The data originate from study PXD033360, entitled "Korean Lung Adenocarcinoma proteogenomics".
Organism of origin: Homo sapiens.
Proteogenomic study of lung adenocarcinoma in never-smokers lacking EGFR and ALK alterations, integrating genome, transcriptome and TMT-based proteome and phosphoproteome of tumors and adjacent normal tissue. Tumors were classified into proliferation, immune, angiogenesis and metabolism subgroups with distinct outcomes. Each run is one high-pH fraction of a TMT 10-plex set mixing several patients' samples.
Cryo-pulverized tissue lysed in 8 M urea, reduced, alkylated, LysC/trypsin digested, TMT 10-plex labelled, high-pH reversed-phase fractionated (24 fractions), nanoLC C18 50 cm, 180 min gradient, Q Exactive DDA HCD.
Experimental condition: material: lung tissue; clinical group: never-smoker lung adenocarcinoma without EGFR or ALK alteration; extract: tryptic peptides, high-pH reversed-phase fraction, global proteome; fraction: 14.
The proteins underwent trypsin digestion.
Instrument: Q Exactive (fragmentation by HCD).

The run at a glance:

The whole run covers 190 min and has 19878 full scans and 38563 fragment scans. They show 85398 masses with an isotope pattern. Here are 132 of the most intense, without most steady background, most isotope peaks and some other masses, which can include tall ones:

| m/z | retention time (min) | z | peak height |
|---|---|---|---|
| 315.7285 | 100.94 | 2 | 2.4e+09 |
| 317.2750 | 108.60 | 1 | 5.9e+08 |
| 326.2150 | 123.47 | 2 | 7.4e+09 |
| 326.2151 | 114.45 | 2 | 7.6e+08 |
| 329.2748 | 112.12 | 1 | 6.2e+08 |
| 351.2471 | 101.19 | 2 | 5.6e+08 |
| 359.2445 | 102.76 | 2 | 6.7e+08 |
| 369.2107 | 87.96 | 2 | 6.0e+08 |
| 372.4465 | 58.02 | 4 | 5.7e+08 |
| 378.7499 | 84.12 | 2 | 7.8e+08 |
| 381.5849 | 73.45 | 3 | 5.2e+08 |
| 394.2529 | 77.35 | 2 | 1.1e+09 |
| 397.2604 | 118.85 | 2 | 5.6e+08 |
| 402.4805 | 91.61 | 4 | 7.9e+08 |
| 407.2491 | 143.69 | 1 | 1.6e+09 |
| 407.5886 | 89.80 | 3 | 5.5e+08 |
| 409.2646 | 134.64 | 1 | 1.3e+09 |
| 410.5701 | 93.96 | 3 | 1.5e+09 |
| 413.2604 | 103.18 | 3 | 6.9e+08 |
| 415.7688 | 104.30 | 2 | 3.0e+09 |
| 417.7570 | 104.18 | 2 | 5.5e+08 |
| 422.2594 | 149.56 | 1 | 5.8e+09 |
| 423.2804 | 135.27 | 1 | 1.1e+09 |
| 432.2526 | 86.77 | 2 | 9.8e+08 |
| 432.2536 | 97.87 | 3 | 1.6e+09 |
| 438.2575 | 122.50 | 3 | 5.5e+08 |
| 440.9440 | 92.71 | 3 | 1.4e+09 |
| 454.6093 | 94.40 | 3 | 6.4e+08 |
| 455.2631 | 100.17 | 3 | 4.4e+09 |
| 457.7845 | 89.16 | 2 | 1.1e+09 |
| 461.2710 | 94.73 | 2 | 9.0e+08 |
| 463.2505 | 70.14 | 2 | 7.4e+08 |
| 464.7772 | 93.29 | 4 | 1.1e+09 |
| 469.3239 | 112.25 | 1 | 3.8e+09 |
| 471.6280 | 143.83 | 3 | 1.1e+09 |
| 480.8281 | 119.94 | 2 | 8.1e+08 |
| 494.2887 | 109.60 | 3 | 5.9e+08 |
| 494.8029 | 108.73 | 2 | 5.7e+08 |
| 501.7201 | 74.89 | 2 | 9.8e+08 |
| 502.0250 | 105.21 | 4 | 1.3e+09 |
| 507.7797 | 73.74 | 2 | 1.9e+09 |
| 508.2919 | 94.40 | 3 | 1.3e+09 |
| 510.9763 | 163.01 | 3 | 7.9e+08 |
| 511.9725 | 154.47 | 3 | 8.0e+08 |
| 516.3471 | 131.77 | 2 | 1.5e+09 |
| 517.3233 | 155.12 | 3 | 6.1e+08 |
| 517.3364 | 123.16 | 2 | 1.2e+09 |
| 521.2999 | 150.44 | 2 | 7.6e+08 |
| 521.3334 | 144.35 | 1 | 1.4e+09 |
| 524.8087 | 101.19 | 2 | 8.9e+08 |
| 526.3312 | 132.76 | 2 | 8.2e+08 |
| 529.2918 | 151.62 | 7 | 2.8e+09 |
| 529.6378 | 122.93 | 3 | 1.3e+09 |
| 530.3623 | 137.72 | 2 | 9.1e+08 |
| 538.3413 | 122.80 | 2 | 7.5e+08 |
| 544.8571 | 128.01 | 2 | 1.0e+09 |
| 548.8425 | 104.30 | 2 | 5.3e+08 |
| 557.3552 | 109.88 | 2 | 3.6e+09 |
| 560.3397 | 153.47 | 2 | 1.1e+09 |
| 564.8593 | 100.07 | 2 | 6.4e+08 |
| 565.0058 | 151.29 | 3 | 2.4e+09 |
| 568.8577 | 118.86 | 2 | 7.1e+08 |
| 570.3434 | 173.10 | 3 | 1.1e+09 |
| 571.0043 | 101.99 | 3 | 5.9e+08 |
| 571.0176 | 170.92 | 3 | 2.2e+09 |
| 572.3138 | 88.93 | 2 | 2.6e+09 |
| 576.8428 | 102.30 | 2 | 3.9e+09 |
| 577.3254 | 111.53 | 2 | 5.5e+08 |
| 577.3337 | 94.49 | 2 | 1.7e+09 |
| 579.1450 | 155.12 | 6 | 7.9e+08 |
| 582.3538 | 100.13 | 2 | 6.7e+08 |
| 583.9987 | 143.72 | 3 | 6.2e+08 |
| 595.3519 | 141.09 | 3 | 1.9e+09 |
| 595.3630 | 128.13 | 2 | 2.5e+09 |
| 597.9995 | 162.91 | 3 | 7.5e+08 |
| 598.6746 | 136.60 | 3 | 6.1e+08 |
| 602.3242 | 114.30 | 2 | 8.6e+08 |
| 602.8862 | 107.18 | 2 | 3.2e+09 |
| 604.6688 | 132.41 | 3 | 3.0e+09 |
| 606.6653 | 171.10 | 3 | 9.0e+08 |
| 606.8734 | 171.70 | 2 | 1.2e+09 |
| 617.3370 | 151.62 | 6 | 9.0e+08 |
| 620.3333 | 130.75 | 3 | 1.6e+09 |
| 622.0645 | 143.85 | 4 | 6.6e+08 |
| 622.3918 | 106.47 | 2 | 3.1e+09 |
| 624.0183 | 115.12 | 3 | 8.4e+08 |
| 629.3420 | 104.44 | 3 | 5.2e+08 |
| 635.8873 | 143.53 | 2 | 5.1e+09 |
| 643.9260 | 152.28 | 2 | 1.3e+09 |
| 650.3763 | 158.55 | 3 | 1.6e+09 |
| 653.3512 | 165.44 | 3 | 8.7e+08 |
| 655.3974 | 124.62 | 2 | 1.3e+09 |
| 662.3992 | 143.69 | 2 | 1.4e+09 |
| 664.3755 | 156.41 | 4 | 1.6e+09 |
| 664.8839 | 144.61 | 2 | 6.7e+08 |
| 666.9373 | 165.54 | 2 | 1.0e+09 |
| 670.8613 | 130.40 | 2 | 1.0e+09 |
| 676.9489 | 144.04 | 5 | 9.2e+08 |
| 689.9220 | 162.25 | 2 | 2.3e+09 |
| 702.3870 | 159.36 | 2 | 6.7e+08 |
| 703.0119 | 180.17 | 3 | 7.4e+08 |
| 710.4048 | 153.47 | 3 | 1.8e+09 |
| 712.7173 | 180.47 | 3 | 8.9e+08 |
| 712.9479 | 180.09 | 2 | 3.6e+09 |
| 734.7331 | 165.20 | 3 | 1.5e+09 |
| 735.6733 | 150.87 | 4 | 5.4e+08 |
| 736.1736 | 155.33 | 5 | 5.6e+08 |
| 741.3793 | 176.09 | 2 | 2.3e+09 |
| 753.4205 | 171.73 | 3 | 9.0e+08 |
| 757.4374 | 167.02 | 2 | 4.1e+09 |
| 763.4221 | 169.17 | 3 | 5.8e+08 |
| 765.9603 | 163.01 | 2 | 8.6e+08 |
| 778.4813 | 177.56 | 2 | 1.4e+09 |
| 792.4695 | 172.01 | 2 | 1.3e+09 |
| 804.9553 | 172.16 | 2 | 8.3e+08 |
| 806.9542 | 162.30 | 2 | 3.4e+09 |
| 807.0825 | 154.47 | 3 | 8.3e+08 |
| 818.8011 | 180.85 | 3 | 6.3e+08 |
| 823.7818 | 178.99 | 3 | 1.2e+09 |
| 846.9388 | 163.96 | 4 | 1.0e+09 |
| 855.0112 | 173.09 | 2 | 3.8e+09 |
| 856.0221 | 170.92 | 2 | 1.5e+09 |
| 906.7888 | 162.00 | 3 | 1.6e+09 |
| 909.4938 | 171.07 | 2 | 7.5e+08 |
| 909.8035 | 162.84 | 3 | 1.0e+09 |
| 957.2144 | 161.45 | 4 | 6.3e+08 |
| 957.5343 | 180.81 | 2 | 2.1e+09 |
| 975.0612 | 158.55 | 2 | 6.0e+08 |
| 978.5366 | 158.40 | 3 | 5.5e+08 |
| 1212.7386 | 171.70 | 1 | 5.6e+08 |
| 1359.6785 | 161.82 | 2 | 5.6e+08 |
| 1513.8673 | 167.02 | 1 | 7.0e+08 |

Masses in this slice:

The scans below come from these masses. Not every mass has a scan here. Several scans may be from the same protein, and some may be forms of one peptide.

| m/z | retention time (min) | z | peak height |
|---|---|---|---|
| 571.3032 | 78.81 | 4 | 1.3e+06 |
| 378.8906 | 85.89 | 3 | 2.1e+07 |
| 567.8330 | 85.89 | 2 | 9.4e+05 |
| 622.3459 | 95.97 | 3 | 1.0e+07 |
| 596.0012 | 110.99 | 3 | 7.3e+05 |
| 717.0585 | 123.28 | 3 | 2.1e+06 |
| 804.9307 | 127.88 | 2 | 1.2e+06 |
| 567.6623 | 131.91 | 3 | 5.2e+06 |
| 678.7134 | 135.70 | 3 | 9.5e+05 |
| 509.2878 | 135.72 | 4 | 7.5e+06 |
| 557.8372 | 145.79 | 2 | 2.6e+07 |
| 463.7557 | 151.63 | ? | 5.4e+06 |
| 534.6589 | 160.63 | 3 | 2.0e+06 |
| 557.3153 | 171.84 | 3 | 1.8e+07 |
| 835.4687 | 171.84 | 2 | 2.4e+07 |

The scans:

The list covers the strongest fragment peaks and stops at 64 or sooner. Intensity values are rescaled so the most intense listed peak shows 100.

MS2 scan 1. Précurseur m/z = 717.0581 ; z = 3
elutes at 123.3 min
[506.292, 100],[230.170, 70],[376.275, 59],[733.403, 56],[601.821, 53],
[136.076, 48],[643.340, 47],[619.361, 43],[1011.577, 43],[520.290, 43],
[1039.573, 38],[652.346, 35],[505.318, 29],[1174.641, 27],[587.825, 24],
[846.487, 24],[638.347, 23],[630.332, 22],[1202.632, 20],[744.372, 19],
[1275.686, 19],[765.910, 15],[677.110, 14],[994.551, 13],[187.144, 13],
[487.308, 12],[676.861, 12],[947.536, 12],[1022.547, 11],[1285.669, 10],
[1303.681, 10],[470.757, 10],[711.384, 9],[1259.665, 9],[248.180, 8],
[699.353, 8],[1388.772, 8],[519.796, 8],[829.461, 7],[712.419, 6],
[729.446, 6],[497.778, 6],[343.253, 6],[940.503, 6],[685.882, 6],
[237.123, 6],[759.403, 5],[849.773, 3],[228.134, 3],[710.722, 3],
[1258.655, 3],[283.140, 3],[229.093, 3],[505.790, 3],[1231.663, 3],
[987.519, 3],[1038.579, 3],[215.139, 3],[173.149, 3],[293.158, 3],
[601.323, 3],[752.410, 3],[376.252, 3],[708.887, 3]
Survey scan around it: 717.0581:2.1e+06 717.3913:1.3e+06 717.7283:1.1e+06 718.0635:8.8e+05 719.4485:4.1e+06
Peak assignments: 376.275 (y1 +K(+229.16)); 505.318 (y2 +E); 619.361 (y3 +N); 733.403 (y4 +N); 846.487 (y5 +L); 947.536 (y6 +T); 343.253 (b1 +(+229.16)-L); 729.446 (b4 +RTE); 940.503 (b7 +GD(-18.01)G); 470.757 (b7(2+)); 1039.573 (b8 +V); 520.290 (b8(2+)); 1202.632 (b9 +Y); 601.821 (b9(2+)); 1303.681 (b10 +T); 652.346 (b10(2+)); 708.887 (b11(2+) +L); 765.910 (b12(2+) +N); 487.308 (y2-18); 829.461 (y5-17); 712.419 (b4-17); 1022.547 (b8-17); 1285.669 (b10-18); 643.340 (b10-18(2+)); 1011.577 (a8); 1174.641 (a9); 1275.686 (a10); 711.384 (prec-17(3+)); 187.144 (internal TL-28); 215.139 (internal TL); 228.134 (internal LN); 229.093 (internal NN); 136.076 (imm(Y)); 230.170 (whole tag)
Matches:
  (+229.16)-LRTEGD(-18.01)GVYTLNNEK(+229.16)	high, 85%
From: Haptoglobin (HP, P00738)

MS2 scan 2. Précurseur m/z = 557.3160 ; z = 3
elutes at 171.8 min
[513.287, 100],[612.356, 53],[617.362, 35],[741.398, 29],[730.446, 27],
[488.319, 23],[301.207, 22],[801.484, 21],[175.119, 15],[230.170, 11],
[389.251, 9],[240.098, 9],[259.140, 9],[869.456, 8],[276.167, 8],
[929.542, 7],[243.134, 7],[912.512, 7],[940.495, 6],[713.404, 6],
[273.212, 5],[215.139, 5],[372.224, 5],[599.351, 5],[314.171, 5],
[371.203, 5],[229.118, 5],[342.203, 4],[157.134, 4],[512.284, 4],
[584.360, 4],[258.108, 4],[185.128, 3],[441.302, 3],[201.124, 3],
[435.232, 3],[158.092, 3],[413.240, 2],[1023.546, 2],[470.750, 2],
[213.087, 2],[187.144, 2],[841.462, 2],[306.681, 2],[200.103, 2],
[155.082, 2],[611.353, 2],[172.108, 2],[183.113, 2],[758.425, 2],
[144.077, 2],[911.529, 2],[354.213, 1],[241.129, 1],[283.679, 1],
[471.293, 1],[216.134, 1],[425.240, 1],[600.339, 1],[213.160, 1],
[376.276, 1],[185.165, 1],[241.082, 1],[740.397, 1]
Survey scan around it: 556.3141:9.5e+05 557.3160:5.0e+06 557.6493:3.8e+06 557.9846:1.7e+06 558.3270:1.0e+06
Peak assignments: 175.119 (y1 +R); 276.167 (y2 +T); 389.251 (y3 +L); 488.319 (y4 +V); 617.362 (y5 +E); 730.446 (y6 +I); 801.484 (y7 +A); 929.542 (y8 +Q); 301.207 (b1 +(+229.16)-A); 513.287 (b3 +PD); 612.356 (b4 +V); 741.398 (b5 +E); 869.456 (b6 +Q); 940.495 (b7 +A); 158.092 (y1-17); 259.140 (y2-17); 372.224 (y3-17); 471.293 (y4-17); 599.351 (y5-18); 600.339 (y5-17); 911.529 (y8-18); 912.512 (y8-17); 273.212 (a1); 584.360 (a4); 713.404 (a5); 841.462 (a6); 157.134 (internal AI-28); 172.108 (internal QA-28); 185.128 (internal AI); 185.165 (internal VL-28); 187.144 (internal LT-28); 200.103 (internal QA); 201.124 (internal VE-28); 213.087 (internal PD); 213.160 (internal VL); 215.139 (internal LT); 229.118 (internal VE); 240.098 (internal EQ-18); 243.134 (internal IE); 258.108 (internal EQ); 314.171 (internal AIE); 342.203 (internal IEV); 413.240 (internal AIEV); 230.170 (whole tag)
Matches:
  (+229.16)-APDVEQAIEVLTR	very high, 99%
From: Homeobox protein cut-like 1 (CUX1, P39880)

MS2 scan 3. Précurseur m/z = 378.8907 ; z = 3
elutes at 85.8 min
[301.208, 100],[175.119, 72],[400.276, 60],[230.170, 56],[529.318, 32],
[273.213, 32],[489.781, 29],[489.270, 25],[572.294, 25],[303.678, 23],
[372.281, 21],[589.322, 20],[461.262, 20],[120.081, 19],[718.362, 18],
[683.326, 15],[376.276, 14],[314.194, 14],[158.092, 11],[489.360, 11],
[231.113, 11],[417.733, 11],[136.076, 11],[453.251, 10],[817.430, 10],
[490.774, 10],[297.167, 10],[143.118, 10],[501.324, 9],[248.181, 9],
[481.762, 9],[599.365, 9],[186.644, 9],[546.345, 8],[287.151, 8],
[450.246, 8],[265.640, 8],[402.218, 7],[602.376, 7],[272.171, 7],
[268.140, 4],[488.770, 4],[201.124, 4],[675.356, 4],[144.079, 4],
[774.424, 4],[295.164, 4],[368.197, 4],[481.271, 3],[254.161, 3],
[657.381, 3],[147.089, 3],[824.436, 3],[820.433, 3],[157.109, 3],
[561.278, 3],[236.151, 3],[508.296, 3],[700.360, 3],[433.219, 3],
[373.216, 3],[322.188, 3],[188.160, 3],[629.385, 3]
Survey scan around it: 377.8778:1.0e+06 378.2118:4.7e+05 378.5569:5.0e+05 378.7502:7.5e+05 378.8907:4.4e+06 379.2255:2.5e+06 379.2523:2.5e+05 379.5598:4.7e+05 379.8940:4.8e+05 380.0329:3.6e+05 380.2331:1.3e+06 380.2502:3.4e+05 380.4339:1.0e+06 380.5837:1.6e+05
Peak assignments: 175.119 (y1 +R); 303.678 (y4(2+) +QFR); 368.197 (y5(2+) +E); 417.733 (y6(2+) +V); 301.208 (b1 +(+229.16)-A); 400.276 (b2 +V); 529.318 (b3 +E); 657.381 (b4 +Q); 157.109 (y1-18); 158.092 (y1-17); 314.194 (y2-17); 461.262 (y3-17); 589.322 (y4-17); 295.164 (y4-17(2+)); 718.362 (y5-17); 817.430 (y6-17); 273.213 (a1); 372.281 (a2); 501.324 (a3); 629.385 (a4); 373.216 (prec-17(3+)); 561.278 (internal EQFR); 120.081 (imm(F)); 230.170 (whole tag)
Matches:
  (+229.16)-AVEQFRR	very high, 99%
From: Glycogen debranching enzyme (AGL, P35573)

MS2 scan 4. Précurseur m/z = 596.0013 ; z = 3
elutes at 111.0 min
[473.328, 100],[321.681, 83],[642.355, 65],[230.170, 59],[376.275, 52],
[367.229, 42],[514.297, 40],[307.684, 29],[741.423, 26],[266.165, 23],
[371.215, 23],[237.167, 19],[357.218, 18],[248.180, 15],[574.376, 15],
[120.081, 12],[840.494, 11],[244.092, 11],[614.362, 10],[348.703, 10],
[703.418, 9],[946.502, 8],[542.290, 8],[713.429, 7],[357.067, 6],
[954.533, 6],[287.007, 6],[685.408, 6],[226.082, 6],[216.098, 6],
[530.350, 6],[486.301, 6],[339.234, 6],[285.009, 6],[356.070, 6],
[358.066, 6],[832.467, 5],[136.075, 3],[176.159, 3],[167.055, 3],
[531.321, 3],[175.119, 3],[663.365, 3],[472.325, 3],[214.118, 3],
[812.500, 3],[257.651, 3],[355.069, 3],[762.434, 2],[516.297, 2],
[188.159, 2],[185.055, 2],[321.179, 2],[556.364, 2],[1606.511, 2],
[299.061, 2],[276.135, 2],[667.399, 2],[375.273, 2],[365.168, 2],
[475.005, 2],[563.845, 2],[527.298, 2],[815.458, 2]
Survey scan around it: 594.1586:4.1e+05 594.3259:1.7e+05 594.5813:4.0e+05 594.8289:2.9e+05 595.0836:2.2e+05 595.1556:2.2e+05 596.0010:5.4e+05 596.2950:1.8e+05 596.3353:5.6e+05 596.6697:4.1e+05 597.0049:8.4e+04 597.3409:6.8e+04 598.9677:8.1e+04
Peak assignments: 376.275 (y1 +K(+229.16)); 473.328 (y2 +P); 237.167 (y2(2+)); 574.376 (y3 +T); 703.418 (y4 +E); 832.467 (y5 +E); 946.502 (y6 +N); 367.229 (b1 +(+229.16)-H); 514.297 (b2 +F); 257.651 (b2(2+)); 642.355 (b3 +Q); 321.681 (b3(2+)); 741.423 (b4 +V); 371.215 (b4(2+)); 840.494 (b5 +V); 954.533 (b6 +N); 542.290 (b7(2+) +E); 556.364 (y3-18); 685.408 (y4-18); 339.234 (a1); 486.301 (a2); 614.362 (a3); 713.429 (a4); 812.500 (a5); 214.118 (internal VN); 216.098 (internal NE-28); 226.082 (internal NE-18); 244.092 (internal NE); 276.135 (internal FQ); 120.081 (imm(F)); 230.170 (whole tag)
Matches:
  (+229.16)-HFQVVNEETPK(+229.16)	very high, 99%
From: Rab GTPase-activating protein 1 (RABGAP1, Q9Y3P9)

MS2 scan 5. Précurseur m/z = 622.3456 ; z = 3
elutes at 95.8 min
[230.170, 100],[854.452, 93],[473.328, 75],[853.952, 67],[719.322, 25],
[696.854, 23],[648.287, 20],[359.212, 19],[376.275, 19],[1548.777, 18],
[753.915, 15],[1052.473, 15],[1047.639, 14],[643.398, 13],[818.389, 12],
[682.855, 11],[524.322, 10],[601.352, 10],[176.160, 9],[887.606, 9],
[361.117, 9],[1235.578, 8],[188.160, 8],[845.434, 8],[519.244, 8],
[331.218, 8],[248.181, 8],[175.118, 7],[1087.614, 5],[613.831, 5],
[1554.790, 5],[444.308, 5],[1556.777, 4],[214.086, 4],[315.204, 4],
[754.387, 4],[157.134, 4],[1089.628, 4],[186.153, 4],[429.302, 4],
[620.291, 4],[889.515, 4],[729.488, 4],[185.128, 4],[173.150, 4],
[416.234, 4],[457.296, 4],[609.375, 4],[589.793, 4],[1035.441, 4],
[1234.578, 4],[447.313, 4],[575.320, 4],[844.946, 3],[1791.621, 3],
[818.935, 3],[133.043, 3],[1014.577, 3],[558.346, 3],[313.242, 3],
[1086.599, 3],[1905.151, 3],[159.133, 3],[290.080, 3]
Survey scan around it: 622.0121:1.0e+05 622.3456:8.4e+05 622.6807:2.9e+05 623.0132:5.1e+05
Peak assignments: 376.275 (y1 +K(+229.16)); 473.328 (y2 +P); 887.606 (y4 +GK(+229.16)); 444.308 (y4(2+)); 1047.639 (y5 +C(+57.02)); 524.322 (y5(2+)); 609.375 (y7(2+) +AV); 753.915 (y9(2+) +C(+57.02)E); 359.212 (b1 +(+229.16)-E); 519.244 (b2 +C(+57.02)); 648.287 (b3 +E); 719.322 (b4 +A); 818.389 (b5 +V); 1035.441 (b7 +C(+57.02)G); 696.854 (b8(2+) +K(+229.16)); 331.218 (a1); 620.291 (a3); 361.117 (internal C(+57.02)EA); 575.320 (internal C(+57.02)GK(+229.16)); 133.043 (imm(C(cam))); 230.170 (whole tag)
Matches:
  (+229.16)-EC(+57.02)EAVC(+57.02)GK(+229.16)PK(+229.16)	very high, 99%
From: Haptoglobin (HP, P00738) (or a close relative)

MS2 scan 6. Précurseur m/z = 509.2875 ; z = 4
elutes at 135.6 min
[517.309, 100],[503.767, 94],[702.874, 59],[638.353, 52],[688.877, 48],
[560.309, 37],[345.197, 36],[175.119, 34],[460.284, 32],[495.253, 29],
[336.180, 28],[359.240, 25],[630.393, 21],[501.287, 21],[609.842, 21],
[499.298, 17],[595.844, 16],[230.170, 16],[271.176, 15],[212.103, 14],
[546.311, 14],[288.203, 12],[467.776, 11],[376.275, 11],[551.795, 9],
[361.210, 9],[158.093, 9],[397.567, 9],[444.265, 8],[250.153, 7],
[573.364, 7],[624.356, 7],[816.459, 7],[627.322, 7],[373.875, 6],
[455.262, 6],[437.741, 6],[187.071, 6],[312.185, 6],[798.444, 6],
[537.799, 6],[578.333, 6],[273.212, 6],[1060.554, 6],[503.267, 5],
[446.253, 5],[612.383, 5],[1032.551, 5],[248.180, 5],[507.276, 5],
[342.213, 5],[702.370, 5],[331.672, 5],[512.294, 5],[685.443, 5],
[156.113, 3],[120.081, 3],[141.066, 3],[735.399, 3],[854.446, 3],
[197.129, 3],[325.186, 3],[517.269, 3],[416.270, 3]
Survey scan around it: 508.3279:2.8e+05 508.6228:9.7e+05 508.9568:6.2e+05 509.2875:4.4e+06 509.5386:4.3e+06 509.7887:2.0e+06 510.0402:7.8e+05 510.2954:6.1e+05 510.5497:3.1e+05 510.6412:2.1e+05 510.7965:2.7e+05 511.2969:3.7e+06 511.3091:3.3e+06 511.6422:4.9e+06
Peak assignments: 175.119 (y1 +R); 288.203 (y2 +L); 359.240 (y3 +A); 460.284 (y4 +T); 517.309 (y5 +G); 630.393 (y6 +L); 816.459 (y8 +GE); 345.197 (b1 +(+229.16)-D); 444.265 (b2 +V); 501.287 (b3 +G); 735.399 (b5 +PH); 446.253 (b6(2+) +R); 503.767 (b7(2+) +D); 336.180 (b7(3+)); 560.309 (b8(2+) +L); 373.875 (b8(3+)); 609.842 (b9(2+) +V); 638.353 (b10(2+) +G); 702.874 (b11(2+) +E); 158.093 (y1-17); 271.176 (y2-17); 342.213 (y3-17); 499.298 (y5-18); 250.153 (y5-18(2+)); 612.383 (y6-18); 798.444 (y8-18); 437.741 (b6-17(2+)); 495.253 (b7-17(2+)); 551.795 (b8-17(2+)); 416.270 (a2); 187.071 (internal GE); 230.170 (whole tag)
Matches:
  (+229.16)-DVGPHRDLVGELGTALR	very high, 99%
From: Tissue alpha-L-fucosidase (FUCA1, P04066)

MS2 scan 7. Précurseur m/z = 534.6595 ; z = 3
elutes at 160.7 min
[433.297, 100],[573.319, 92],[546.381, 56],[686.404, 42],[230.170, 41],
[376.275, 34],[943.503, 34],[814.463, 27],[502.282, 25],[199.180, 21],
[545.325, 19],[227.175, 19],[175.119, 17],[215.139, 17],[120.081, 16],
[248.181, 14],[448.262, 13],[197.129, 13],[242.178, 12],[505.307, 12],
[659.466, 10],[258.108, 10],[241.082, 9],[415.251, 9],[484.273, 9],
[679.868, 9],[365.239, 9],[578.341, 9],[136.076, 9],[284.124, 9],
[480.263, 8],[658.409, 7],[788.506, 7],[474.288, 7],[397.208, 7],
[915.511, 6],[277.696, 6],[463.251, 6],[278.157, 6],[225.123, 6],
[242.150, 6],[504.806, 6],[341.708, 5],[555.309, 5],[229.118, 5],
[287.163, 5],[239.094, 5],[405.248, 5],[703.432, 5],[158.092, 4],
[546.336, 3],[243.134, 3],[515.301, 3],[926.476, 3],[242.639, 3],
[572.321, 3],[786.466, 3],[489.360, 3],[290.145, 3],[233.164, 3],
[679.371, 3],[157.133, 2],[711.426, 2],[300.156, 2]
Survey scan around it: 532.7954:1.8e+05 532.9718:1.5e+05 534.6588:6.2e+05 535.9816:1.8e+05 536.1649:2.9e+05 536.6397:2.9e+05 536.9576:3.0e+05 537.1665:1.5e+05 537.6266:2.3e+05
Peak assignments: 376.275 (y1 +K(+229.16)); 433.297 (y2 +G); 546.381 (y3 +L); 659.466 (y4 +I); 788.506 (y5 +E); 415.251 (b2 +(+229.16)-GQ); 502.282 (b3 +S); 573.319 (b4 +A); 686.404 (b5 +L); 814.463 (b6 +Q); 943.503 (b7 +E); 484.273 (b3-18); 555.309 (b4-18); 926.476 (b7-17); 474.288 (a3); 545.325 (a4); 658.409 (a5); 786.466 (a6); 915.511 (a7); 199.180 (internal IL-28); 215.139 (internal EI-28); 225.123 (internal EI-18); 227.175 (internal IL); 242.150 (internal LQ); 243.134 (internal EI); 258.108 (internal QE); 230.170 (whole tag)
Matches:
  (+229.16)-GQSALQEILGK(+229.16)	very high, 99%
From: Ras GTPase-activating-like protein IQGAP3 (IQGAP3, Q86VI3)

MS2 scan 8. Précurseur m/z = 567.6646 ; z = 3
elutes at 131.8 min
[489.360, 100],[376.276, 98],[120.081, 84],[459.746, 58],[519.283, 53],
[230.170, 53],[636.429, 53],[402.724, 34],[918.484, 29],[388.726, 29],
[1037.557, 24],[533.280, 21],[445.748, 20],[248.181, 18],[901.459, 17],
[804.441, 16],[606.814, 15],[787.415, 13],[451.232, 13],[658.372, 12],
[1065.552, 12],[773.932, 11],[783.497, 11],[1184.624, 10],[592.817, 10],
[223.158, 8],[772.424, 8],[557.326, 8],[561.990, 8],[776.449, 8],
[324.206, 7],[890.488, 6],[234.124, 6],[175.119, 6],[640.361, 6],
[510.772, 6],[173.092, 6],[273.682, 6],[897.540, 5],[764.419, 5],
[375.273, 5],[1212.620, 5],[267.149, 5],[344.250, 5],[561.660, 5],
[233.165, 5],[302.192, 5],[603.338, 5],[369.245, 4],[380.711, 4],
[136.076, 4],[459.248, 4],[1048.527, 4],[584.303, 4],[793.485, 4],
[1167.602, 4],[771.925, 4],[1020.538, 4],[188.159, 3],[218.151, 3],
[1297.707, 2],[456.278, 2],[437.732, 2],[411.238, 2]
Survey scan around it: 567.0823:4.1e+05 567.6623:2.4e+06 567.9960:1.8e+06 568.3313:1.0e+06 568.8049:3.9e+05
Peak assignments: 376.276 (y1 +K(+229.16)); 489.360 (y2 +L); 636.429 (y3 +F); 783.497 (y4 +F); 897.540 (y5 +N); 804.441 (b5); 402.724 (b5(2+)); 918.484 (b6 +N); 459.746 (b6(2+)); 1065.552 (b7 +F); 533.280 (b7(2+)); 1212.620 (b8 +F); 606.814 (b8(2+)); 1297.707 (y9-18); 456.278 (b2-17); 557.326 (b3-17); 658.372 (b4-17); 787.415 (b5-17); 901.459 (b6-17); 451.232 (b6-17(2+)); 1048.527 (b7-17); 776.449 (a5); 890.488 (a6); 1037.557 (a7); 1184.624 (a8); 561.660 (prec-18(3+)); 561.990 (prec-17(3+)); 120.081 (imm(F)); 230.170 (whole tag)
Matches:
  (+229.16)-RSTTENFFLK(+229.16)	very high, 99%
From: Rab GTPase-activating protein 1 (RABGAP1, Q9Y3P9)

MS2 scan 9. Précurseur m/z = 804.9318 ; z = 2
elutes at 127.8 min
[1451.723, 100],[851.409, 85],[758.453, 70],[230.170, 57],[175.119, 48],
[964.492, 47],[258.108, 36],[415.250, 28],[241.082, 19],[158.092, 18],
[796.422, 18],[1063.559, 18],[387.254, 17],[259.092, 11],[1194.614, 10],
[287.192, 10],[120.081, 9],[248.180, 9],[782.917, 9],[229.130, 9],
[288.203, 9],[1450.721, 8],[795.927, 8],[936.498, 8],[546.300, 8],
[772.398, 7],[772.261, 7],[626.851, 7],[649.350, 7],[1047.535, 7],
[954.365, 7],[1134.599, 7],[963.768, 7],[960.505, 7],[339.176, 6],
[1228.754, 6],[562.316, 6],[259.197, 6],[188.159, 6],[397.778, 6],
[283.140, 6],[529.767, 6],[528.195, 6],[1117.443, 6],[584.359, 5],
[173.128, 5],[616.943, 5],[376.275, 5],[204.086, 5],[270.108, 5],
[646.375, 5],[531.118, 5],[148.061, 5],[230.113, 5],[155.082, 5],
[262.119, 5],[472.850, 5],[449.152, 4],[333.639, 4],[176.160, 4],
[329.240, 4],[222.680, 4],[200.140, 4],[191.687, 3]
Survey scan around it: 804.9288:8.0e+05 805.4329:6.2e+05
Peak assignments: 175.119 (y1 +R); 546.300 (y5); 758.453 (y7 +LV); 960.505 (y9 +SD); 1047.535 (y10 +S); 1194.614 (y11 +F); 287.192 (b1 +(+229.16)-G); 415.250 (b2 +Q); 562.316 (b3 +F); 649.350 (b4 +S); 851.409 (b6 +SD); 964.492 (b7 +L); 1063.559 (b8 +V); 1134.599 (b9 +A); 158.092 (y1-17); 229.130 (y2-17); 259.197 (a1); 387.254 (a2); 936.498 (a7); 795.927 (prec-18(2+)); 796.422 (prec-17(2+)); 230.113 (internal TQ); 120.081 (imm(F)); 230.170 (whole tag)
Matches:
  (+229.16)-GQFSSDLVATQAR	very high, 99%
From: Unconventional myosin-Ia (MYO1A, Q9UBC5)

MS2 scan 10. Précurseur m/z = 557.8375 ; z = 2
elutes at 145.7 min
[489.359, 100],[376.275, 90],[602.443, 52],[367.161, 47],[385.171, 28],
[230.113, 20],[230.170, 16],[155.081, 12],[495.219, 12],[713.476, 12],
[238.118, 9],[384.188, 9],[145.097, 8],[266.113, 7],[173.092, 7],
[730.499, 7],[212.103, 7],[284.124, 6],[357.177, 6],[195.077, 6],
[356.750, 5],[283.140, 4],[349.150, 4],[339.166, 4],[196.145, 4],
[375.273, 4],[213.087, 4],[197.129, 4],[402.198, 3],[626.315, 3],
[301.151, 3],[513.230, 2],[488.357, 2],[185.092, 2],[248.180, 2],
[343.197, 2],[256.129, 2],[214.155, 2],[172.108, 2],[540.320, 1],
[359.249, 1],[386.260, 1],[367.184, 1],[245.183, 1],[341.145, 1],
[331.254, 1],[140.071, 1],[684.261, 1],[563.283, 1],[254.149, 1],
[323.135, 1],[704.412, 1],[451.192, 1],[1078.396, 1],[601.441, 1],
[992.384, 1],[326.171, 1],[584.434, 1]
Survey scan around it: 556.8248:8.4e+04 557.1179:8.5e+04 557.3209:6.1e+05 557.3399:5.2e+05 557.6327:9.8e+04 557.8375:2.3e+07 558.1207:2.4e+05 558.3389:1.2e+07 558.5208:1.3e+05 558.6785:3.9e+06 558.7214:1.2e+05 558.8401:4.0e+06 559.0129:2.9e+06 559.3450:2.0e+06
Peak assignments: no assignments
Matches: no reliable match

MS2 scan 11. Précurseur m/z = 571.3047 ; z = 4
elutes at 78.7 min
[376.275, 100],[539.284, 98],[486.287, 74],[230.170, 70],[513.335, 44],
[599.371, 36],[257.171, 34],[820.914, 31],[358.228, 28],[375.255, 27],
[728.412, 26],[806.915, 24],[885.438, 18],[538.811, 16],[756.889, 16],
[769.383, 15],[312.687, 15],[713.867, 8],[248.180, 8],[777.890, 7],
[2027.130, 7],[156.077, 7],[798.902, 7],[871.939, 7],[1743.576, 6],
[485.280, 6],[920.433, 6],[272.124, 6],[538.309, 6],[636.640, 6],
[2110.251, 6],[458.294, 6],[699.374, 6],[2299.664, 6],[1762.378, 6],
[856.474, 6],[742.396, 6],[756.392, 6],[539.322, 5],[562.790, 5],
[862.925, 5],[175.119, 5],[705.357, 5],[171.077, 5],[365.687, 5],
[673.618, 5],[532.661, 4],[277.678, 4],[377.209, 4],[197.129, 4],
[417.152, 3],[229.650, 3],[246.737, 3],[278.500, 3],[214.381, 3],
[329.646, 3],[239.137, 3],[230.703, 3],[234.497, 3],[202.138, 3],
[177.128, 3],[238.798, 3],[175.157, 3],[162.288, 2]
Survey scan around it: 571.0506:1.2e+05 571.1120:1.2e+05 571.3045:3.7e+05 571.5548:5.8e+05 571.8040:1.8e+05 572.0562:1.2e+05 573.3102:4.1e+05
Peak assignments: 376.275 (y1 +K(+229.16)); 513.335 (y2 +H); 257.171 (y2(2+)); 713.867 (y9(2+)); 777.890 (y10(2+) +Q); 358.228 (b1 +(+229.16)-Q); 486.287 (b2 +Q); 599.371 (b3 +L); 728.412 (b4 +E); 856.474 (b5 +Q); 699.374 (b9(2+)); 756.392 (b10(2+) +N); 820.914 (b11(2+) +E); 885.438 (b12(2+) +E); 312.687 (y3-18(2+)); 377.209 (y4-18(2+)); 705.357 (y9-17(2+)); 769.383 (y10-17(2+)); 458.294 (a2); 230.170 (whole tag)
Matches:
  (+229.16)-QQLEQQQRENEEHK(+229.16)	very high, 99%
From: TRAF2 and NCK-interacting protein kinase (TNIK, Q9UKE5)

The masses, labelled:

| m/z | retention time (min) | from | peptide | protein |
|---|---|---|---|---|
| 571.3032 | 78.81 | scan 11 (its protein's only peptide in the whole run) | (+229.16)-QQLEQQQRENEEHK(+229.16) | TNIK (rests on one peptide) |
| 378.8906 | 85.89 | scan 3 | (+229.16)-AVEQFRR | AGL |
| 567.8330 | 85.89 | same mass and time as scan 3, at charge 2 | (+229.16)-AVEQFRR | AGL |
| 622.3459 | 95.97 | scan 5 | (+229.16)-EC(+57.02)EAVC(+57.02)GK(+229.16)PK(+229.16) | HP (or a close relative) |
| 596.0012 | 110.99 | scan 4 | (+229.16)-HFQVVNEETPK(+229.16) | RABGAP1 |
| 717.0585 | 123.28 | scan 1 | (+229.16)-LRTEGD(-18.01)GVYTLNNEK(+229.16) | HP |
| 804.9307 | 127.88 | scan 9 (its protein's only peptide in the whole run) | (+229.16)-GQFSSDLVATQAR | MYO1A (rests on one peptide) |
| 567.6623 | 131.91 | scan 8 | (+229.16)-RSTTENFFLK(+229.16) | RABGAP1 |
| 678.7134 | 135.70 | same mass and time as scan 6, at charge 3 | (+229.16)-DVGPHRDLVGELGTALR | FUCA1 |
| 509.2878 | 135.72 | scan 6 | (+229.16)-DVGPHRDLVGELGTALR | FUCA1 |
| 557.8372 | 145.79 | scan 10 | unassigned | - |
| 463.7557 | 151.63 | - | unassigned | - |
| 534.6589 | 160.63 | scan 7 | (+229.16)-GQSALQEILGK(+229.16) | IQGAP3 |
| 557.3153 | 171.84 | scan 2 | (+229.16)-APDVEQAIEVLTR | CUX1 |
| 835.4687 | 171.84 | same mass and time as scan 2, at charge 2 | (+229.16)-APDVEQAIEVLTR | CUX1 |

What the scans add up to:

- Scans 1 and 5: 2 peptides of Haptoglobin (HP, P00738). These scans cover residues 117-131 and 144-153 of its 406 residues. 1 of the peptides could also come from a close relative.
- Scans 4 and 8: 2 peptides of Rab GTPase-activating protein 1 (RABGAP1, Q9Y3P9). These scans cover residues 391-401 and 446-455 of its 1069 residues.